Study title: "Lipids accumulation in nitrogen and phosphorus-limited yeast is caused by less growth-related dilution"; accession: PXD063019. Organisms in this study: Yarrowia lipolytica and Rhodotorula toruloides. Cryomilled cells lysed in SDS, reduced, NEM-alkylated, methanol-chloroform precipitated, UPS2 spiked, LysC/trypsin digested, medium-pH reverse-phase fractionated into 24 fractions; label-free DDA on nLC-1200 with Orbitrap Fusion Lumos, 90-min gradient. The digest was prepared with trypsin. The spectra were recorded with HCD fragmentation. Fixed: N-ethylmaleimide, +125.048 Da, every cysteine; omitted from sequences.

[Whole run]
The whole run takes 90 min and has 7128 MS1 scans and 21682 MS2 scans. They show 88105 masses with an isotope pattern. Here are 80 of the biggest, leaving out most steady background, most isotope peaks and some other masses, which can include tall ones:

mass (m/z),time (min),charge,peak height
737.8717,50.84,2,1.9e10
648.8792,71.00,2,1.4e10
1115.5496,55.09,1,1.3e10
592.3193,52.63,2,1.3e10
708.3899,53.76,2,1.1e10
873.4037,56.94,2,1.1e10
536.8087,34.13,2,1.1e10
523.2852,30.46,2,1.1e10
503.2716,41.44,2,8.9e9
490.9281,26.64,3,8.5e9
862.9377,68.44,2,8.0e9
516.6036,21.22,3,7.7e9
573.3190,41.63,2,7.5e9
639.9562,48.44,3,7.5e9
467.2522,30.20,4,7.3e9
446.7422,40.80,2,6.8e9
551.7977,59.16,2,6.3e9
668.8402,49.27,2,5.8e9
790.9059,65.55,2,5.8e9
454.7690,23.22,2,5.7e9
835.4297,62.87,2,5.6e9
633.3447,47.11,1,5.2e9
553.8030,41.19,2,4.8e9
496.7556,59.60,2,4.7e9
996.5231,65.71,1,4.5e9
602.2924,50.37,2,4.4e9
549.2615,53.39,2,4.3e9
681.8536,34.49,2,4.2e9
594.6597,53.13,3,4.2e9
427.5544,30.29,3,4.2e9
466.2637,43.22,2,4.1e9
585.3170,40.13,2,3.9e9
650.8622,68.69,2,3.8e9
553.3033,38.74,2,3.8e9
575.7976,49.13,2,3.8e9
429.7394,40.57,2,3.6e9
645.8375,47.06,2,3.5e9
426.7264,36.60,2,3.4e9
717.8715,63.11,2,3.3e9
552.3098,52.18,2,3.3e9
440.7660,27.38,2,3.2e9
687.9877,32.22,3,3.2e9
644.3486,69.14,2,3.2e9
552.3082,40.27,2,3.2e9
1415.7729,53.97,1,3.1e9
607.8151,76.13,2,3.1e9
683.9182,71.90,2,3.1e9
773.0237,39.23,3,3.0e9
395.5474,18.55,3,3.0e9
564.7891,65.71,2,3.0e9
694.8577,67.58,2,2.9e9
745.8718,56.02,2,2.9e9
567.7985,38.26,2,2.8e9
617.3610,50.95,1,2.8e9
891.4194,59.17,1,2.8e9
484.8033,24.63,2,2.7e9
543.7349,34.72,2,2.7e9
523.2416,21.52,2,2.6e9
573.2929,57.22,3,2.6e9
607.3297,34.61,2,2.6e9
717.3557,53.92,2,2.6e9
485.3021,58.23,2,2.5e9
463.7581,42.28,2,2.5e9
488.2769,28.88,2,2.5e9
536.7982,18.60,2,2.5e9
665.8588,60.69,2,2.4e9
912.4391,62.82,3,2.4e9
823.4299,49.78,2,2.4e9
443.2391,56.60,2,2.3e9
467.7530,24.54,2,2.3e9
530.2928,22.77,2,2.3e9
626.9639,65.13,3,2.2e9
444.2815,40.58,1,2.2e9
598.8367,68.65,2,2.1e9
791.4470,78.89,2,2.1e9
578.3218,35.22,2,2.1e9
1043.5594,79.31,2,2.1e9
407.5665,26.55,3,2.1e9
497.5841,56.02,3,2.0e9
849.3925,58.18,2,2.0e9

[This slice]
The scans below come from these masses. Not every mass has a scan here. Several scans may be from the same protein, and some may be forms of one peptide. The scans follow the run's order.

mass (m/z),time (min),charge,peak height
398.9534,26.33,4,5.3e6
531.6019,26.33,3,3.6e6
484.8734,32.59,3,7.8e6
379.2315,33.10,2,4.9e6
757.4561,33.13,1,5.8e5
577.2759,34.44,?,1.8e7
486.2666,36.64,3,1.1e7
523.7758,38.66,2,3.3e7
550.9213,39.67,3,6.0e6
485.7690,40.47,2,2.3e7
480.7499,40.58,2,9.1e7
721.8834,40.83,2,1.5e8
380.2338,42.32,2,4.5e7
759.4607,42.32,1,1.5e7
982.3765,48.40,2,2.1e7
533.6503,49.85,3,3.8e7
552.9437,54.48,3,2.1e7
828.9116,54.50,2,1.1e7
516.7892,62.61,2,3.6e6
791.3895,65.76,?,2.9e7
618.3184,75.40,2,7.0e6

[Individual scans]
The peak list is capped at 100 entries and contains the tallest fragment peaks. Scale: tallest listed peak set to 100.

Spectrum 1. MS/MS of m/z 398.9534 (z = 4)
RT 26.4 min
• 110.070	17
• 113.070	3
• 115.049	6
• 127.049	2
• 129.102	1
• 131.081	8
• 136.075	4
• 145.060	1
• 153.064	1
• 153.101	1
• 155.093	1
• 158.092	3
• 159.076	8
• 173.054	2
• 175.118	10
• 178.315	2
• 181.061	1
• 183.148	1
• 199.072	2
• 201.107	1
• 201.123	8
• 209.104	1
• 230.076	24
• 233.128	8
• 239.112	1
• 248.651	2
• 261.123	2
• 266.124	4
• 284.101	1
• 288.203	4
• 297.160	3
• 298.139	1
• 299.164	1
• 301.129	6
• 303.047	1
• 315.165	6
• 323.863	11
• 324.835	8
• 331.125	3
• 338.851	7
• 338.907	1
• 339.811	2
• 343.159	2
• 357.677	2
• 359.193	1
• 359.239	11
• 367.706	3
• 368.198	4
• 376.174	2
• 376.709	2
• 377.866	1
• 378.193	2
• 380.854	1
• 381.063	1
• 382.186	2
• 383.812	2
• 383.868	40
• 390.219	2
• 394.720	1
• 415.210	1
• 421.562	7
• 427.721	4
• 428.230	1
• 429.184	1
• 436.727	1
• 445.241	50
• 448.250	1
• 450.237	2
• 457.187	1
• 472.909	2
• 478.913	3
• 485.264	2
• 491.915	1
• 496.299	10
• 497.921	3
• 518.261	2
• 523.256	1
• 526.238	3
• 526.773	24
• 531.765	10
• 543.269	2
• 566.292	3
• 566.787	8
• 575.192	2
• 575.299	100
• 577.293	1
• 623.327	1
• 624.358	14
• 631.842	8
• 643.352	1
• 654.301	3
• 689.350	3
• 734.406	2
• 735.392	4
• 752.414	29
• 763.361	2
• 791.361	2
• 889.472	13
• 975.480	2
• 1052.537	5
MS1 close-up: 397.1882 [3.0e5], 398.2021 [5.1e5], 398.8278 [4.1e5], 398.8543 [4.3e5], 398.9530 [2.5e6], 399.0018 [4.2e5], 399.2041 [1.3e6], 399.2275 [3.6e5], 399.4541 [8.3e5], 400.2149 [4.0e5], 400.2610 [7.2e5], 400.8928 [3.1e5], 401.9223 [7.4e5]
Ranking: {"TGGDLPYHQQHALR": "99%"}
Protein: FGENESH: predicted gene_10.166 protein (FGENESH: predicted gene_10.166, A0A0K3CKJ8)
Identified fragments: 110.070 imm(H), 115.049 int. GG, 131.081 a2, 136.075 imm(Y), 145.060 int. GD-CO, 158.092 y1-NH3, 159.076 b2, 173.054 int. GD, 175.118 y1, 209.104 int. HA, 230.076 int. GGD, 233.128 int. PY-CO, 248.651 y4++, 261.123 int. PY, 266.124 int. HQ, 288.203 y2, 297.160 y7+++, 301.129 int. YH, 331.125 b4, 343.159 int. GGDL, 359.239 y3, 368.198 y6-NH3++, 376.709 y6++, 383.868 y9+++, 421.562 y10+++, 429.184 int. YHQ, 436.727 y7-NH3++, 445.241 y7++, 478.913 y12+++, 496.299 y4, 497.921 y13+++, 518.261 y8-NH3++, 523.256 b6-H2O, 526.238 int. PYHQ, 526.773 y8++, 566.787 y9-NH3++, 575.299 y9++, 623.327 y10-NH3++, 624.358 y5, 631.842 y10++, 654.301 int. PYHQQ, 689.350 y11++, 735.392 y6-NH3, 752.414 y6, 791.361 int. PYHQQH, 889.472 y7, 1052.537 y8

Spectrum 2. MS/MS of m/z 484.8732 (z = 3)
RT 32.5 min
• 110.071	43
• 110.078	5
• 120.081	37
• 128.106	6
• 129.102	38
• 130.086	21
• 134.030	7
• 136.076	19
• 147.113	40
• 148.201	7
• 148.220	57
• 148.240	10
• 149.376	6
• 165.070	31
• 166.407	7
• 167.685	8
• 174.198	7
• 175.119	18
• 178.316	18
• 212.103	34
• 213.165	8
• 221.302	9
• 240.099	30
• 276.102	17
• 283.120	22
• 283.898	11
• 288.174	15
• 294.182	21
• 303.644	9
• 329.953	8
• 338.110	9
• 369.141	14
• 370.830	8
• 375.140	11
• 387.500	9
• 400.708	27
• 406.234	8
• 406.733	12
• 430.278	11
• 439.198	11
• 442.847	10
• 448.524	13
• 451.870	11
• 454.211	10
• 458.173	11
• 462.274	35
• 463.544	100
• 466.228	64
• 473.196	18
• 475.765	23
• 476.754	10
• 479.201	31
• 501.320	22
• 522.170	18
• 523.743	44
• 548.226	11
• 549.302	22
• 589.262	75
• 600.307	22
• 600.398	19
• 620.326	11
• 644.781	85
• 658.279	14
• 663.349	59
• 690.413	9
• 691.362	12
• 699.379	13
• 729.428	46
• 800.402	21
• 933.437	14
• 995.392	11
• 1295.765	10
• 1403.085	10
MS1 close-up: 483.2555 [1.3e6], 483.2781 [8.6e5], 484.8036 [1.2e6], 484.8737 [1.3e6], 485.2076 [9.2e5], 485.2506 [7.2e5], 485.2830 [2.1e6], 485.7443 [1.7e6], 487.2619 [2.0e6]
Ranking: {"M[Oxidation]QMDMHNSPAFK": "99%"}
Protein: Fe2OG dioxygenase domain-containing protein (AAT19DRAFT_14068, A0A2T0AAR1)
Identified fragments: 110.071 imm(H), 120.081 imm(F), 129.102 y1-H2O, 130.086 y1-NH3, 147.113 y1, 212.103 b2-CH4SO, 276.102 b2, 294.182 y2, 400.708 y7++, 458.173 b4-CH4SO, 462.274 y4, 463.544 p-CH4SO+++, 466.228 y8++, 479.201 p-NH3+++, 522.170 b4, 523.743 y9++, 549.302 y5, 589.262 y10++, 644.781 y11-NH3++, 663.349 y6, 800.402 y7

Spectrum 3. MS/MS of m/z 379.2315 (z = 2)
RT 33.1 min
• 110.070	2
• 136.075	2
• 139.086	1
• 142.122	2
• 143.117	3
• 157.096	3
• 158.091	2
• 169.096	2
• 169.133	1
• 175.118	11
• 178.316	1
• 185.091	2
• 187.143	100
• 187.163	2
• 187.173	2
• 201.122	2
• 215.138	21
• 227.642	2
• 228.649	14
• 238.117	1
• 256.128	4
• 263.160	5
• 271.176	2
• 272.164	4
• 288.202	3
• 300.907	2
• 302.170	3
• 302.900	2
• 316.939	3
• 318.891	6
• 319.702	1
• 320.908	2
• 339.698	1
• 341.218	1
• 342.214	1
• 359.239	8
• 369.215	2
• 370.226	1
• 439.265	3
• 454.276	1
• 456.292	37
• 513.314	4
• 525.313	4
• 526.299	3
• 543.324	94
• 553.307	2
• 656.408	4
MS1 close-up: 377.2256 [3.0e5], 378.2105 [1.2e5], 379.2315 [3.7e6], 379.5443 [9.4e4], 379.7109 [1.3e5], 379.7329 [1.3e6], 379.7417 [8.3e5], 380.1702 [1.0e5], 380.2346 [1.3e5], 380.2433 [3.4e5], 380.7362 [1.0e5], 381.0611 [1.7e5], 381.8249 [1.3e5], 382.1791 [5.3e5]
Ranking: {"TLSPALR": "99%"}
Protein: Protoporphyrinogen oxidase (FGENESH: predicted gene_18.85, A0A0K3CRD9)
Identified fragments: 157.096 int. SP-CO, 158.091 y1-NH3, 169.096 int. PA, 175.118 y1, 185.091 int. SP, 187.143 a2, 201.122 int. LS, 215.138 b2, 228.649 y4++, 238.117 int. SPA-H2O, 256.128 int. SPA, 263.160 y5-H2O++, 271.176 y2-NH3, 272.164 y5++, 288.202 y2, 302.170 b3, 319.702 y6-H2O++, 342.214 y3-NH3, 359.239 y3, 369.215 int. LSPA, 370.226 p-H2O++, 439.265 y4-NH3, 456.292 y4, 525.313 y5-H2O, 526.299 y5-NH3, 543.324 y5, 656.408 y6

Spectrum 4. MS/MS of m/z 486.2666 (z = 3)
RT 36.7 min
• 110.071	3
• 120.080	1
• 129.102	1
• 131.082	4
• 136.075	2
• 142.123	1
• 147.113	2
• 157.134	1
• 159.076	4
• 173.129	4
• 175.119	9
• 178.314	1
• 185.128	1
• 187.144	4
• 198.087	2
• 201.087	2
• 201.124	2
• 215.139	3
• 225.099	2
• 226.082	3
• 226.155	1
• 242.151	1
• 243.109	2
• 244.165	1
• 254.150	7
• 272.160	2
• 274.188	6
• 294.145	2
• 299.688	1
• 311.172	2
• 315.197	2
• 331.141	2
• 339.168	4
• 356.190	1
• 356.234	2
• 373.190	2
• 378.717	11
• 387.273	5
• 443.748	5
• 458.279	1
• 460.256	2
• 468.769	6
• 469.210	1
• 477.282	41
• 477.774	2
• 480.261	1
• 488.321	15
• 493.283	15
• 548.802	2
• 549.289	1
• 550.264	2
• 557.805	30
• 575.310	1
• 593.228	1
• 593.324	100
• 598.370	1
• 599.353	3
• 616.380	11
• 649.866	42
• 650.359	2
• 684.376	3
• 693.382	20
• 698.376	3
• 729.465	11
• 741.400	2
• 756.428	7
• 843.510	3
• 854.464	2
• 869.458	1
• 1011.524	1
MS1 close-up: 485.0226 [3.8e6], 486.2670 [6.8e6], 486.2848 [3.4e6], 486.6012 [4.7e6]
Ranking: {"ASIAEVQENAIRR": "99%"}
Protein: 5-aminolevulinate synthase (FGENESH: predicted gene_1.272, A0A0K3CB84)
Identified fragments: 131.082 a2, 157.134 int. IA-CO, 159.076 b2, 173.129 int. SI-CO, 175.119 y1, 185.128 int. IA, 201.087 int. AE, 201.124 int. SI, 244.165 a3, 254.150 b3-H2O, 272.160 b3, 315.197 y5++, 443.748 y7++, 480.261 p-H2O+++, 493.283 y8++, 548.802 y9-H2O++, 549.289 y9-NH3++, 557.805 y9++, 593.324 y10++, 649.866 y11++, 684.376 y12-H2O++, 693.382 y12++, 741.400 y6-NH3, 869.458 y7-NH3

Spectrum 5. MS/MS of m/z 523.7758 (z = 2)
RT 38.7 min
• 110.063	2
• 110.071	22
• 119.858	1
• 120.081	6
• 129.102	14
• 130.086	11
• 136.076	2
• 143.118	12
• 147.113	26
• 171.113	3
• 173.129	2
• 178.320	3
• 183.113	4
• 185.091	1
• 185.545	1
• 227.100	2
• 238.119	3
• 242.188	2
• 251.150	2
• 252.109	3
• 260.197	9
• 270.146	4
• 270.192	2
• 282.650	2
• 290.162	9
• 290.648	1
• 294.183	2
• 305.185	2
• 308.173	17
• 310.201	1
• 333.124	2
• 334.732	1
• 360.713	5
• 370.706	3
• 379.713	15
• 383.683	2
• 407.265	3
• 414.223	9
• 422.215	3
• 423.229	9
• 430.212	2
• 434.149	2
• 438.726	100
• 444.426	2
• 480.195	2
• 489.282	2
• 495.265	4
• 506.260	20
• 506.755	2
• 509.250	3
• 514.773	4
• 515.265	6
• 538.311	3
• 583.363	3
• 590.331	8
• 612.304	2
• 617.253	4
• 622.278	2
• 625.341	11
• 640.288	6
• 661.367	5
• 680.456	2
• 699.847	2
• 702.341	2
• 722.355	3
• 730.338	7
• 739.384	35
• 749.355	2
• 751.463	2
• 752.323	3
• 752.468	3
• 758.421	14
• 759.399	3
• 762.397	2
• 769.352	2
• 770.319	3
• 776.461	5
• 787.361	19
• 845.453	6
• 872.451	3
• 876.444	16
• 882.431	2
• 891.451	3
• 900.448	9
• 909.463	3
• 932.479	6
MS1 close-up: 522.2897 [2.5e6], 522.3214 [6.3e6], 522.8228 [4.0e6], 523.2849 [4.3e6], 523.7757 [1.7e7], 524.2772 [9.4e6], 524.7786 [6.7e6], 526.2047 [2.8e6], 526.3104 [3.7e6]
Ranking: {"GLHNSMFLK": "99%"}
Protein: Acyl-coenzyme A oxidase (RHTO0S_11e00430g, A0A061B6E1)
Identified fragments: 110.071 imm(H), 120.081 imm(F), 129.102 y1-H2O, 130.086 y1-NH3, 143.118 a2, 147.113 y1, 171.113 b2, 242.188 y2-H2O, 251.150 int. LH, 252.109 int. HN, 260.197 y2, 290.162 b3-H2O, 308.173 b3, 333.124 int. NSM, 407.265 y3, 422.215 b4, 430.212 y7-NH3++, 438.726 y7++, 480.195 int. NSMF, 495.265 y8++, 509.250 b5, 514.773 p-H2O++, 515.265 p-NH3++, 538.311 y4, 622.278 b6-H2O, 625.341 y5, 640.288 b6, 722.355 y6-NH3, 739.384 y6, 769.352 b7-H2O, 787.361 b7, 872.451 a8, 876.444 y7, 882.431 b8-H2O, 900.448 b8

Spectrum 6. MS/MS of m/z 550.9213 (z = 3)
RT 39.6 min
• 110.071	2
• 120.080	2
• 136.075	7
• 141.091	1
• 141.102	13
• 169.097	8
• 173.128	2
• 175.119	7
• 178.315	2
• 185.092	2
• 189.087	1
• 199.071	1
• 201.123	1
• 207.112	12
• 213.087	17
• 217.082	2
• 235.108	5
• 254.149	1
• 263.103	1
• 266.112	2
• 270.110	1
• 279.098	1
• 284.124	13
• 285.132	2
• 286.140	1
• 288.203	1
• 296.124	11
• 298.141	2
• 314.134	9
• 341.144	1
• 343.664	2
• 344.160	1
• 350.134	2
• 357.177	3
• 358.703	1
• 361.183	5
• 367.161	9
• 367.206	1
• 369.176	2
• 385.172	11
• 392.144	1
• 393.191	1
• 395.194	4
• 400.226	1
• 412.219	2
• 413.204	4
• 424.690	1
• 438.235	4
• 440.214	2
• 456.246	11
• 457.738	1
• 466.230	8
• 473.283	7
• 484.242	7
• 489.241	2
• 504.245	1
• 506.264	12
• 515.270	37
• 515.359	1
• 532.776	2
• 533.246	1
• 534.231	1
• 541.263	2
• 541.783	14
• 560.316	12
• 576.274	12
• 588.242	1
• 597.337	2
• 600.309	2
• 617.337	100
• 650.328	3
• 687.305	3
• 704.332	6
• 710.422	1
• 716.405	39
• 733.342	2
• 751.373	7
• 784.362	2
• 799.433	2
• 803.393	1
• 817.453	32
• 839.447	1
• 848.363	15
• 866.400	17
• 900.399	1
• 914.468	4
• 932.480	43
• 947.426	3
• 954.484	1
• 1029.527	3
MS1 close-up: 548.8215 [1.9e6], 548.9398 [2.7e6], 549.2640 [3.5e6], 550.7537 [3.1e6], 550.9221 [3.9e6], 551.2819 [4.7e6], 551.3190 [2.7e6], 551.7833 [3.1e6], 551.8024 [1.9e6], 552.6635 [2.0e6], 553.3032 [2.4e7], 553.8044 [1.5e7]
Ranking: {"FHGIDYDVQSQGER": "90%"}
Protein: FGENESH: predicted gene_10.166 protein (FGENESH: predicted gene_10.166, A0A0K3CKJ8)
Identified fragments: 110.071 imm(H), 120.080 imm(F), 136.075 imm(Y), 175.119 y1, 285.132 b2, 343.664 y6-H2O++, 344.160 y3-NH3, 361.183 y3, 489.241 y4, 576.274 y5, 687.305 y6-NH3, 704.332 y6, 803.393 y7, 848.363 b7, 947.426 b8

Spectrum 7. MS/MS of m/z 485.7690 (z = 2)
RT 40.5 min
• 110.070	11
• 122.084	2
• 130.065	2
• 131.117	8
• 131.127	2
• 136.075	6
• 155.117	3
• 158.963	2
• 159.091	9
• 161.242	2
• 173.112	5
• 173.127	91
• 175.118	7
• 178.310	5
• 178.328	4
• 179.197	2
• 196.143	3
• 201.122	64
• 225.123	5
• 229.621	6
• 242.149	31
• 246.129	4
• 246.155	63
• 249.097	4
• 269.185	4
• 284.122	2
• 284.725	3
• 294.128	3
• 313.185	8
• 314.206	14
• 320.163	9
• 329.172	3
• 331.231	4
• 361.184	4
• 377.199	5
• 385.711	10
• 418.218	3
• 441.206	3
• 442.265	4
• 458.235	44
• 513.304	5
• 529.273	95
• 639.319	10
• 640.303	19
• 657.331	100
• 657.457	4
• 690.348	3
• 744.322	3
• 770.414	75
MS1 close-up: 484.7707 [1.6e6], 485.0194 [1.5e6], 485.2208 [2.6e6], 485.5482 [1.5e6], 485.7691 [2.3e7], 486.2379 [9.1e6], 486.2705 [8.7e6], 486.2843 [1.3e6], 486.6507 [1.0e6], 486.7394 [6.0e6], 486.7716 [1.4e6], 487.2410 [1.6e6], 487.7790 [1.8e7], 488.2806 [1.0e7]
Ranking: {"SLLQAPDAR": "99%"}
Protein: FGENESH: predicted gene_8.231 protein (FGENESH: predicted gene_8.231, A0A0K3CJ44)
Identified fragments: 173.127 a2, 175.118 y1, 201.122 b2, 229.621 y4++, 242.149 int. LQ, 246.155 y2, 284.122 int. APD, 313.185 int. LQA, 314.206 b3, 320.163 y6-H2O++, 329.172 y6++, 361.184 y3, 377.199 y7-NH3++, 385.711 y7++, 441.206 y4-NH3, 442.265 b4, 458.235 y4, 513.304 b5, 529.273 y5, 639.319 y6-H2O, 640.303 y6-NH3, 657.331 y6, 770.414 y7

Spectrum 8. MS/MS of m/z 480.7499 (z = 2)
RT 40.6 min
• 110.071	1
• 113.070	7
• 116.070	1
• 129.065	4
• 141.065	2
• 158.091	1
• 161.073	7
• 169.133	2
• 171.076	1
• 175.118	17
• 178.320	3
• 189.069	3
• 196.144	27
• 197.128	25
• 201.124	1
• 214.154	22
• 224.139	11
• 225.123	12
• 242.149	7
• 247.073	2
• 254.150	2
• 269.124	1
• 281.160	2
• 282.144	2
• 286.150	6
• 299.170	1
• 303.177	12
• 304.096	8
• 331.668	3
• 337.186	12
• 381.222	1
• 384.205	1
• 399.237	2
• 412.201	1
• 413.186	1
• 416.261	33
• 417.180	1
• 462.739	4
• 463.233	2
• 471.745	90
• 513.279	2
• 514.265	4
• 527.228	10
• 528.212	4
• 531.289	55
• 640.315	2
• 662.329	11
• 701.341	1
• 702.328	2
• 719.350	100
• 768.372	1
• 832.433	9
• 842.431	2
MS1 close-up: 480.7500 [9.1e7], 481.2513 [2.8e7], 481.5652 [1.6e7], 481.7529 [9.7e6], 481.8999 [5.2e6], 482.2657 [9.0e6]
Ranking: {"QLGMDLQR": "99%"}
Protein: FGENESH: predicted gene_8.231 protein (FGENESH: predicted gene_8.231, A0A0K3CJ44)
Identified fragments: 158.091 y1-NH3, 161.073 int. GM-CO, 175.118 y1, 189.069 int. GM, 214.154 a2, 224.139 b2-H2O, 225.123 b2-NH3, 242.149 b2, 247.073 int. MD, 281.160 b3-H2O, 282.144 b3-NH3, 286.150 y2-NH3, 299.170 b3, 303.177 y2, 304.096 int. GMD, 331.668 y5++, 399.237 y3-NH3, 412.201 b4-H2O, 413.186 b4-NH3, 416.261 y3, 417.180 int. LGMD, 471.745 p-H2O++, 513.279 y4-H2O, 514.265 y4-NH3, 527.228 b5-H2O, 528.212 b5-NH3, 531.289 y4, 640.315 b6-H2O, 662.329 y5, 701.341 y6-H2O, 702.328 y6-NH3, 719.350 y6, 768.372 b7-H2O, 832.433 y7

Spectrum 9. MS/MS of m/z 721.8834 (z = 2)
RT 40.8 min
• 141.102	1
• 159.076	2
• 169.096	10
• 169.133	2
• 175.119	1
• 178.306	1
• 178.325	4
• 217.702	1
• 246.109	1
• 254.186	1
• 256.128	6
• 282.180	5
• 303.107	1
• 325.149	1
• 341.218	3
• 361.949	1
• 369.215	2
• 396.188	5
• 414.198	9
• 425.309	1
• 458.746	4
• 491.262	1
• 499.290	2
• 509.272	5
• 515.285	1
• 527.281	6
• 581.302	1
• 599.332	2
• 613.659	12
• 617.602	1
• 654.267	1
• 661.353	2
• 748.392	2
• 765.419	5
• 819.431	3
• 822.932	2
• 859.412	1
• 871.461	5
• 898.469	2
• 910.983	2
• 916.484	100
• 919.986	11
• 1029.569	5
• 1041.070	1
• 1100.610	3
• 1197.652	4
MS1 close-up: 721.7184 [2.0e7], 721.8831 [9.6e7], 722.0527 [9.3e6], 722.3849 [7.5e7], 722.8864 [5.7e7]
Ranking: {"SASPAIPASSVSAAAR": "99%"}
Protein: FGENESH: predicted gene_8.231 protein (FGENESH: predicted gene_8.231, A0A0K3CJ44)
Identified fragments: 141.102 int. PA-CO, 159.076 b2, 169.096 int. PA, 175.119 y1, 246.109 b3, 256.128 int. ASP, 282.180 int. PAI, 325.149 b4-H2O, 369.215 int. SPAI, 396.188 b5-H2O, 414.198 b5, 458.746 y10++, 499.290 a6, 509.272 b6-H2O, 515.285 y11++, 527.281 b6, 599.332 y13++, 661.353 y7, 748.392 y8, 819.431 y9, 898.469 y10-H2O, 916.484 y10, 1029.569 y11, 1100.610 y12, 1197.652 y13

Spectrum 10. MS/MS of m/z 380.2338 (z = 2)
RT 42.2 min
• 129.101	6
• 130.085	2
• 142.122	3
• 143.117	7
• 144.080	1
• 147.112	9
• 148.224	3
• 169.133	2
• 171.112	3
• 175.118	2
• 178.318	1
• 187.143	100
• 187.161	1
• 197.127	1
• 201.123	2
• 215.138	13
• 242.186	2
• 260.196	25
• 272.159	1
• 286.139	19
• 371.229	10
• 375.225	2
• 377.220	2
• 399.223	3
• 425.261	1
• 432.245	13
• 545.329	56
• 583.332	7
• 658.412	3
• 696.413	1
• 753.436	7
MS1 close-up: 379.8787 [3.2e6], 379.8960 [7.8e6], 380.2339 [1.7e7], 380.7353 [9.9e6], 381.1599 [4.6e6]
Ranking: {"TIIGDIK": "95%"}
Protein: RHTO0S08e03884g1_1 (RHTO0S_08e03884g, A0A061B6Z3)
Identified fragments: 129.101 y1-H2O, 130.085 y1-NH3, 143.117 int. IG-CO, 147.112 y1, 171.112 int. IG, 187.143 a2, 197.127 b2-H2O, 215.138 b2, 242.186 y2-H2O, 260.196 y2, 286.139 int. IGD, 371.229 p-H2O++, 375.225 y3, 399.223 int. IIGD, 432.245 y4, 545.329 y5, 658.412 y6

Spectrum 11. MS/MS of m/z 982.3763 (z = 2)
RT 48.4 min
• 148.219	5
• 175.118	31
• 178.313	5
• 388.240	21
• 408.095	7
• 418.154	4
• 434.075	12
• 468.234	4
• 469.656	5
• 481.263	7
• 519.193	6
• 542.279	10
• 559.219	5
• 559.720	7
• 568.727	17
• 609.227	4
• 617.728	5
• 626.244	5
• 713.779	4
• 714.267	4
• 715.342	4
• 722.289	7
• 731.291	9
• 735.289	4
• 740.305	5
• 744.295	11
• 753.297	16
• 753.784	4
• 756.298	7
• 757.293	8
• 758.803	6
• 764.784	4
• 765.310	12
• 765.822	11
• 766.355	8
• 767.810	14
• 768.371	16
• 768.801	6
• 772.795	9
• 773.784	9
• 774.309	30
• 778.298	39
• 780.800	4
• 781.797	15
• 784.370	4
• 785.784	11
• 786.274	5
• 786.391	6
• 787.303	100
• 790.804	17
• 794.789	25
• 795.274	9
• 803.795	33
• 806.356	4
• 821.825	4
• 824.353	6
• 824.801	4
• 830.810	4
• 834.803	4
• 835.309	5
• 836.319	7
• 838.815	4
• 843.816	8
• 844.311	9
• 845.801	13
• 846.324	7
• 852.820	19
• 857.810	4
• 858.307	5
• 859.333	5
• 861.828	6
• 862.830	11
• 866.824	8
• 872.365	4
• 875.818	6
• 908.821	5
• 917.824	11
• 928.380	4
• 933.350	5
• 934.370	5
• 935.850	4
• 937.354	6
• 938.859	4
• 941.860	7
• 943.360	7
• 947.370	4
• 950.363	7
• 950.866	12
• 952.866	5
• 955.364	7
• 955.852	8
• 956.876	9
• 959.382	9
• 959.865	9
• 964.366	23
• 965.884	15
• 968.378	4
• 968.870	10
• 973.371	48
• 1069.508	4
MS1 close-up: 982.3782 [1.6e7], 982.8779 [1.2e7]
Ranking: no confident match

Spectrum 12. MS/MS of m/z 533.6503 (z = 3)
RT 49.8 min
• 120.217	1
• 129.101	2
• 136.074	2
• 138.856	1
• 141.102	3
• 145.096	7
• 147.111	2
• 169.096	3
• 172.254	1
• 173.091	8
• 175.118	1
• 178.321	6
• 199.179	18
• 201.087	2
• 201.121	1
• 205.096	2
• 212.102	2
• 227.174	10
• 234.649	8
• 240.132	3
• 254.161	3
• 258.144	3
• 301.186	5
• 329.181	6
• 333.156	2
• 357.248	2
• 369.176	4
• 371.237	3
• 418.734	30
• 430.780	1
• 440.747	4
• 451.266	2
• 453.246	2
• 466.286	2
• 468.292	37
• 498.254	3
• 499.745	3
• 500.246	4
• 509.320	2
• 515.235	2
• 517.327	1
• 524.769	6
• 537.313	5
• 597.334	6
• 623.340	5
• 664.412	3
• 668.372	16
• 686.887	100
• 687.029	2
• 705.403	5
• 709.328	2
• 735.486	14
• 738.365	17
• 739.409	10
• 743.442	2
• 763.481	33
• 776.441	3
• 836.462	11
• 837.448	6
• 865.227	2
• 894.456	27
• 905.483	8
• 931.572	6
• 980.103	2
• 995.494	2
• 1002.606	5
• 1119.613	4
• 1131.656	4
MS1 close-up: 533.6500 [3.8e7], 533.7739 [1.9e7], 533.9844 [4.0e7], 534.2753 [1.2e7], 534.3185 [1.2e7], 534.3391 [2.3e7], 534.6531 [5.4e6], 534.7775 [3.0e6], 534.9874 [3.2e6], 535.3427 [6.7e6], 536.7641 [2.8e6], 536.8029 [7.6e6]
Ranking: {"ILPRPSVPAAEPPVR": "99%"}
Protein: FGENESH: predicted gene_8.231 protein (FGENESH: predicted gene_8.231, A0A0K3CJ44)
Identified fragments: 141.102 int. PA-CO, 169.096 int. PA, 175.118 y1, 199.179 a2, 201.087 int. AE, 227.174 b2, 234.649 y4++, 240.132 int. PAA, 254.161 int. PR, 369.176 int. PAAE, 371.237 y3, 418.734 y8++, 451.266 y4-NH3, 466.286 b9++, 468.292 y4, 537.313 int. PRPSV, 597.334 y5, 664.412 b6, 668.372 y6, 686.887 y13++, 735.486 a7, 739.409 y7, 763.481 b7, 836.462 y8, 931.572 b9, 1002.606 b10, 1119.613 y11, 1131.656 b11
Further peaks fit a co-eluting peptide: ATGVDFDTLK, 2+, precursor 533.77. Ions: 147.111 y1, 173.091 b2, 329.181 b4, 623.340 y5, 738.365 y6, 894.456 y8

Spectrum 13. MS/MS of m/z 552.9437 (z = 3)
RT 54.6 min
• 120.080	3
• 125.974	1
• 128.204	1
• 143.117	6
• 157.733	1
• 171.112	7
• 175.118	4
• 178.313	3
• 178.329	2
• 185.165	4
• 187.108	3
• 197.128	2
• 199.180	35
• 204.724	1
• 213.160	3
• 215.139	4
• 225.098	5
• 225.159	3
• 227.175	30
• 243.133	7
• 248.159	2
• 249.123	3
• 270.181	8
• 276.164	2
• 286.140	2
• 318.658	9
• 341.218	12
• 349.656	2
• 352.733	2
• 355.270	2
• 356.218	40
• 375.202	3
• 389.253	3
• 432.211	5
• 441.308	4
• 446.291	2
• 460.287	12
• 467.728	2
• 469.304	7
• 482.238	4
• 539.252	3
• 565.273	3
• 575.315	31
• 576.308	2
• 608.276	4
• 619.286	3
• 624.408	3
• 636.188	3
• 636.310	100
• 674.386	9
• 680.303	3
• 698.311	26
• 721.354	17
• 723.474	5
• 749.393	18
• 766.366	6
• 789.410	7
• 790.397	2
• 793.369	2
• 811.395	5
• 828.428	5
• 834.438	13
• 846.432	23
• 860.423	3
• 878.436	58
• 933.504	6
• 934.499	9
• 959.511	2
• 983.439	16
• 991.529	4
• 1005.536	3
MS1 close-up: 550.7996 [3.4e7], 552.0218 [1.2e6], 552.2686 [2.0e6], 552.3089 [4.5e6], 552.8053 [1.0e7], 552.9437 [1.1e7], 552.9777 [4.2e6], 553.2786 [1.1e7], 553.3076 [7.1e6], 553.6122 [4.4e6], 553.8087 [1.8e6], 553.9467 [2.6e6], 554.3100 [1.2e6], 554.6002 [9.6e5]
Ranking: {"SHSVATDLGDVDALTR": "99%"}
Protein: cystathionine beta-synthase (AAT19DRAFT_15712, A0A2T0A4L2)
Identified fragments: 175.118 y1, 225.098 b2, 276.164 y2, 286.140 int. DLG, 349.656 b7++, 389.253 y3, 460.287 y4, 482.238 b5, 565.273 b6-H2O, 575.315 y5, 674.386 y6, 680.303 b7-H2O, 698.311 b7, 789.410 y7, 793.369 b8-H2O, 811.395 b8, 828.428 y8-H2O, 846.432 y8, 959.511 y9, 983.439 b10
Further peaks fit a co-eluting peptide: LLEIPSNYR, 2+, precursor 552.81. Ions: 227.175 b2, 356.218 b3, 469.304 b4, 636.310 y5, 749.393 y6, 878.436 y7

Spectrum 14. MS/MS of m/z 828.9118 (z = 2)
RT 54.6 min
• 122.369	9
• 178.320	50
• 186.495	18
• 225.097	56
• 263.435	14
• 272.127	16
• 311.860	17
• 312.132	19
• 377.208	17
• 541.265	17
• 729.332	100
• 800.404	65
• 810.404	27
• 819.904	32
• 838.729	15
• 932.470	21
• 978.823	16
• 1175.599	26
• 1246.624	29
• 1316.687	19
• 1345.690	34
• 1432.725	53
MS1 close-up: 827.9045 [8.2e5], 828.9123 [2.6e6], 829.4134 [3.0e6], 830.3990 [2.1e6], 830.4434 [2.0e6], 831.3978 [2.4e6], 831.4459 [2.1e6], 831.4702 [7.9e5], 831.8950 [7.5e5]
Ranking: {"SHSVATDLGDVDALTR": "90%"}
Protein: cystathionine beta-synthase (AAT19DRAFT_15712, A0A2T0A4L2)
Identified fragments: 225.097 b2, 312.132 b3, 819.904 p-H2O++, 1175.599 y11, 1246.624 y12, 1345.690 y13, 1432.725 y14

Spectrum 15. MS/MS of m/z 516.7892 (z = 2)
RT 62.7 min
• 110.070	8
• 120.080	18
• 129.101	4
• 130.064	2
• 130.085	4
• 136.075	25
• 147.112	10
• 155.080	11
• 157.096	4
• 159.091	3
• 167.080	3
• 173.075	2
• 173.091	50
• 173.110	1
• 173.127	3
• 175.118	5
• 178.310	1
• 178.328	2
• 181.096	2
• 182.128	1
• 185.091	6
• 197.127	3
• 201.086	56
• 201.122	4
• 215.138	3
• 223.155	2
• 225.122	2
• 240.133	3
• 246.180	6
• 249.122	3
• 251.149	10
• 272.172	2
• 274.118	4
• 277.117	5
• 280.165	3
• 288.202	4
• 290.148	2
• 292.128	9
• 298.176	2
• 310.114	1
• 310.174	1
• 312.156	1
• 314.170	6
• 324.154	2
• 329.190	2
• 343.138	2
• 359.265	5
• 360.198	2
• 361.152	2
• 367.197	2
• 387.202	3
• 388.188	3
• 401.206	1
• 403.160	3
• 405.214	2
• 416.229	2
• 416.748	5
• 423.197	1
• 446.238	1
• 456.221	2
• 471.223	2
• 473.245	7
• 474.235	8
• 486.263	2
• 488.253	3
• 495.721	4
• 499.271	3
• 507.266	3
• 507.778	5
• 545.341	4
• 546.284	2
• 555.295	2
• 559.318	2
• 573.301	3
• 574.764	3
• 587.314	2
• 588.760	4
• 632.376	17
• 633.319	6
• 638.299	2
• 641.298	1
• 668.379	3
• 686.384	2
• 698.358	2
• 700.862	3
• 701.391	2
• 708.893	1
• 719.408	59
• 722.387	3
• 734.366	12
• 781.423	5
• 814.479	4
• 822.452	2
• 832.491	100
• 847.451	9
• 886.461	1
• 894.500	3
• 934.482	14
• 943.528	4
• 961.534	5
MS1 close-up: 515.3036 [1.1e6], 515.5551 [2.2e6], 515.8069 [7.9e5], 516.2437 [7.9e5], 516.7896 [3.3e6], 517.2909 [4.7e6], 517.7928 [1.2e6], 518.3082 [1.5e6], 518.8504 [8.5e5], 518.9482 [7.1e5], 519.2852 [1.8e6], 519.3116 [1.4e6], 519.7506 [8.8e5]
Ranking: {"AELSSWLVK": "99%"}
Protein: a variant or close relative of non-specific serine/threonine protein kinase (RHTO0S_11e05644g, A0A061B902)
Identified fragments: 129.101 y1-H2O, 130.085 y1-NH3, 147.112 y1, 159.091 imm(W), 173.091 a2, 173.127 int. LS-CO, 201.086 b2, 201.122 int. LS, 246.180 y2, 274.118 int. SW, 314.170 b3, 343.138 int. SSW-H2O, 359.265 y3, 361.152 int. SSW, 387.202 int. SWL, 401.206 b4, 416.748 y7++, 474.235 int. LSSW, 507.778 p-H2O++, 545.341 y4, 632.376 y5, 701.391 y6-H2O, 719.408 y6, 814.479 y7-H2O, 832.491 y7, 886.461 b8, 943.528 y8-H2O, 961.534 y8

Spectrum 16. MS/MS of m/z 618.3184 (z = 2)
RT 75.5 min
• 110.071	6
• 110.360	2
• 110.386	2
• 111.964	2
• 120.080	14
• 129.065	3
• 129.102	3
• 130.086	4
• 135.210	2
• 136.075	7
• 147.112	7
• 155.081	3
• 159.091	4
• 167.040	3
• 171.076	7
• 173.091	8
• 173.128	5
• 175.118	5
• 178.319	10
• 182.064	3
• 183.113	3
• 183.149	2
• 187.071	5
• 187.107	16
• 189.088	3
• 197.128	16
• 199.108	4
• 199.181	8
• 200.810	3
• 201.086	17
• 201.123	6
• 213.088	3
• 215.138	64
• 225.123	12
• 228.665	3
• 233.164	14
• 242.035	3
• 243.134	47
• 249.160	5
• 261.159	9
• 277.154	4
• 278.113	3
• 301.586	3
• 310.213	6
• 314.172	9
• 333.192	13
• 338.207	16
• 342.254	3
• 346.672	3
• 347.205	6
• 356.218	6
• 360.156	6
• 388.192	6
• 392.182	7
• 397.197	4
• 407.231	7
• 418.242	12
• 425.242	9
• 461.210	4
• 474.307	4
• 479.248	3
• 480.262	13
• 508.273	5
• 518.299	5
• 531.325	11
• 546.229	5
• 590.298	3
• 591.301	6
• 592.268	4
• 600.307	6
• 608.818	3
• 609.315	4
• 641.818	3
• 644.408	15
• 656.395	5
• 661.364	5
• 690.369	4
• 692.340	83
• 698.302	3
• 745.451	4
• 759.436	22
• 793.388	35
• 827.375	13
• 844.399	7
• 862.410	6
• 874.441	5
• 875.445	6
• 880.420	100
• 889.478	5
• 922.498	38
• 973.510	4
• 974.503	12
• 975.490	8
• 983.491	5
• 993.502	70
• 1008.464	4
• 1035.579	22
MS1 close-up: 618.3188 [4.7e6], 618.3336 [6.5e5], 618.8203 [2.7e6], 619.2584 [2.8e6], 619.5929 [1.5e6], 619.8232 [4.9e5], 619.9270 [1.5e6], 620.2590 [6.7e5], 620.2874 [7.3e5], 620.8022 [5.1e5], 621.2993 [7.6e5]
Ranking: {"ELLSTPDFWK": "98%"}
Protein: RHTO0S20e00320g1_1 (RHTO0S_20e00320g, A0A061BNT3)
Identified fragments: 120.080 imm(F), 129.102 y1-H2O, 130.086 y1-NH3, 147.112 y1, 159.091 imm(W), 171.076 int. ST-H2O, 173.128 int. LS-CO, 183.113 int. LS-H2O, 189.088 int. ST, 199.108 int. TP, 201.123 int. LS, 213.088 int. PD, 215.138 a2, 225.123 b2-H2O, 243.134 b2, 333.192 y2, 338.207 b3-H2O, 346.672 y5++, 356.218 b3, 360.156 int. PDF, 388.192 y6-H2O++, 397.197 y6++, 425.242 b4-H2O, 480.262 y3, 609.315 p-H2O++, 692.340 y5, 793.388 y6, 862.410 y7-H2O, 880.420 y7, 975.490 y8-H2O, 993.502 y8
Further peaks fit a co-eluting peptide: AEIYDLLAATR, 2+, precursor 618.33. Ions: 175.118 y1, 201.086 b2, 314.172 b3, 347.205 y3, 418.242 y4, 531.325 y5, 644.408 y6, 759.436 y7, 922.498 y8, 1035.579 y9

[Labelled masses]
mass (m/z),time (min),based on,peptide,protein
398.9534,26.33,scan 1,TGGDLPYHQQHALR,FGENESH: predicted gene_10.166 protein (A0A0K3CKJ8)
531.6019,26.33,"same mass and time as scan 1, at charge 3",TGGDLPYHQQHALR,FGENESH: predicted gene_10.166 protein (A0A0K3CKJ8)
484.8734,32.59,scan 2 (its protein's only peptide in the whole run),M[Oxidation]QMDMHNSPAFK,Fe2OG dioxygenase domain-containing protein (A0A2T0AAR1) (rests on one peptide)
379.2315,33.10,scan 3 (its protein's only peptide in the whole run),TLSPALR,Protoporphyrinogen oxidase (A0A0K3CRD9) (rests on one peptide)
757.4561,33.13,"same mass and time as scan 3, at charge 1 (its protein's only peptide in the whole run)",TLSPALR,Protoporphyrinogen oxidase (A0A0K3CRD9) (rests on one peptide)
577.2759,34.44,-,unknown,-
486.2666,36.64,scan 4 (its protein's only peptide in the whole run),ASIAEVQENAIRR,5-aminolevulinate synthase (A0A0K3CB84) (rests on one peptide)
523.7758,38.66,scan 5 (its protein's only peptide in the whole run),GLHNSMFLK,Acyl-coenzyme A oxidase (A0A061B6E1) (rests on one peptide)
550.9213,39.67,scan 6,FHGIDYDVQSQGER,FGENESH: predicted gene_10.166 protein (A0A0K3CKJ8)
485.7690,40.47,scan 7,SLLQAPDAR,FGENESH: predicted gene_8.231 protein (A0A0K3CJ44)
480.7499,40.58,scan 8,QLGMDLQR,FGENESH: predicted gene_8.231 protein (A0A0K3CJ44)
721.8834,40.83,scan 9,SASPAIPASSVSAAAR,FGENESH: predicted gene_8.231 protein (A0A0K3CJ44)
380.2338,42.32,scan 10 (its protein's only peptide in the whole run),TIIGDIK,RHTO0S08e03884g1_1 (A0A061B6Z3) (rests on one peptide)
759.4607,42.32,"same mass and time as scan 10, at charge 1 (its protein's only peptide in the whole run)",TIIGDIK,RHTO0S08e03884g1_1 (A0A061B6Z3) (rests on one peptide)
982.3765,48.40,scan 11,unknown,-
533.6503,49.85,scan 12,ILPRPSVPAAEPPVR,FGENESH: predicted gene_8.231 protein (A0A0K3CJ44)
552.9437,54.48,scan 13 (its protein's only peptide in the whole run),SHSVATDLGDVDALTR,cystathionine beta-synthase (A0A2T0A4L2) (rests on one peptide)
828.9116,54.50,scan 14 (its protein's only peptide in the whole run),SHSVATDLGDVDALTR,cystathionine beta-synthase (A0A2T0A4L2) (rests on one peptide)
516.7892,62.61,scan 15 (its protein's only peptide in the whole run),AELSSWLVK,a variant or close relative of non-specific serine/threonine protein kinase (A0A061B902) (rests on one peptide)
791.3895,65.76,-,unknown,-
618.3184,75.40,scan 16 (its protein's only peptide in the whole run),ELLSTPDFWK,RHTO0S20e00320g1_1 (A0A061BNT3) (rests on one peptide)

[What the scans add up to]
- Scans 1 and 6: 2 peptides of FGENESH: predicted gene_10.166 protein (FGENESH: predicted gene_10.166, A0A0K3CKJ8). These scans cover residues 297-310 and 592-605 of its 1371 residues.
- Scans 7, 8, 9 and 12: 4 peptides of FGENESH: predicted gene_8.231 protein (FGENESH: predicted gene_8.231, A0A0K3CJ44). These scans cover residues 126-150, 765-779 and 1821-1828 of its 1976 residues.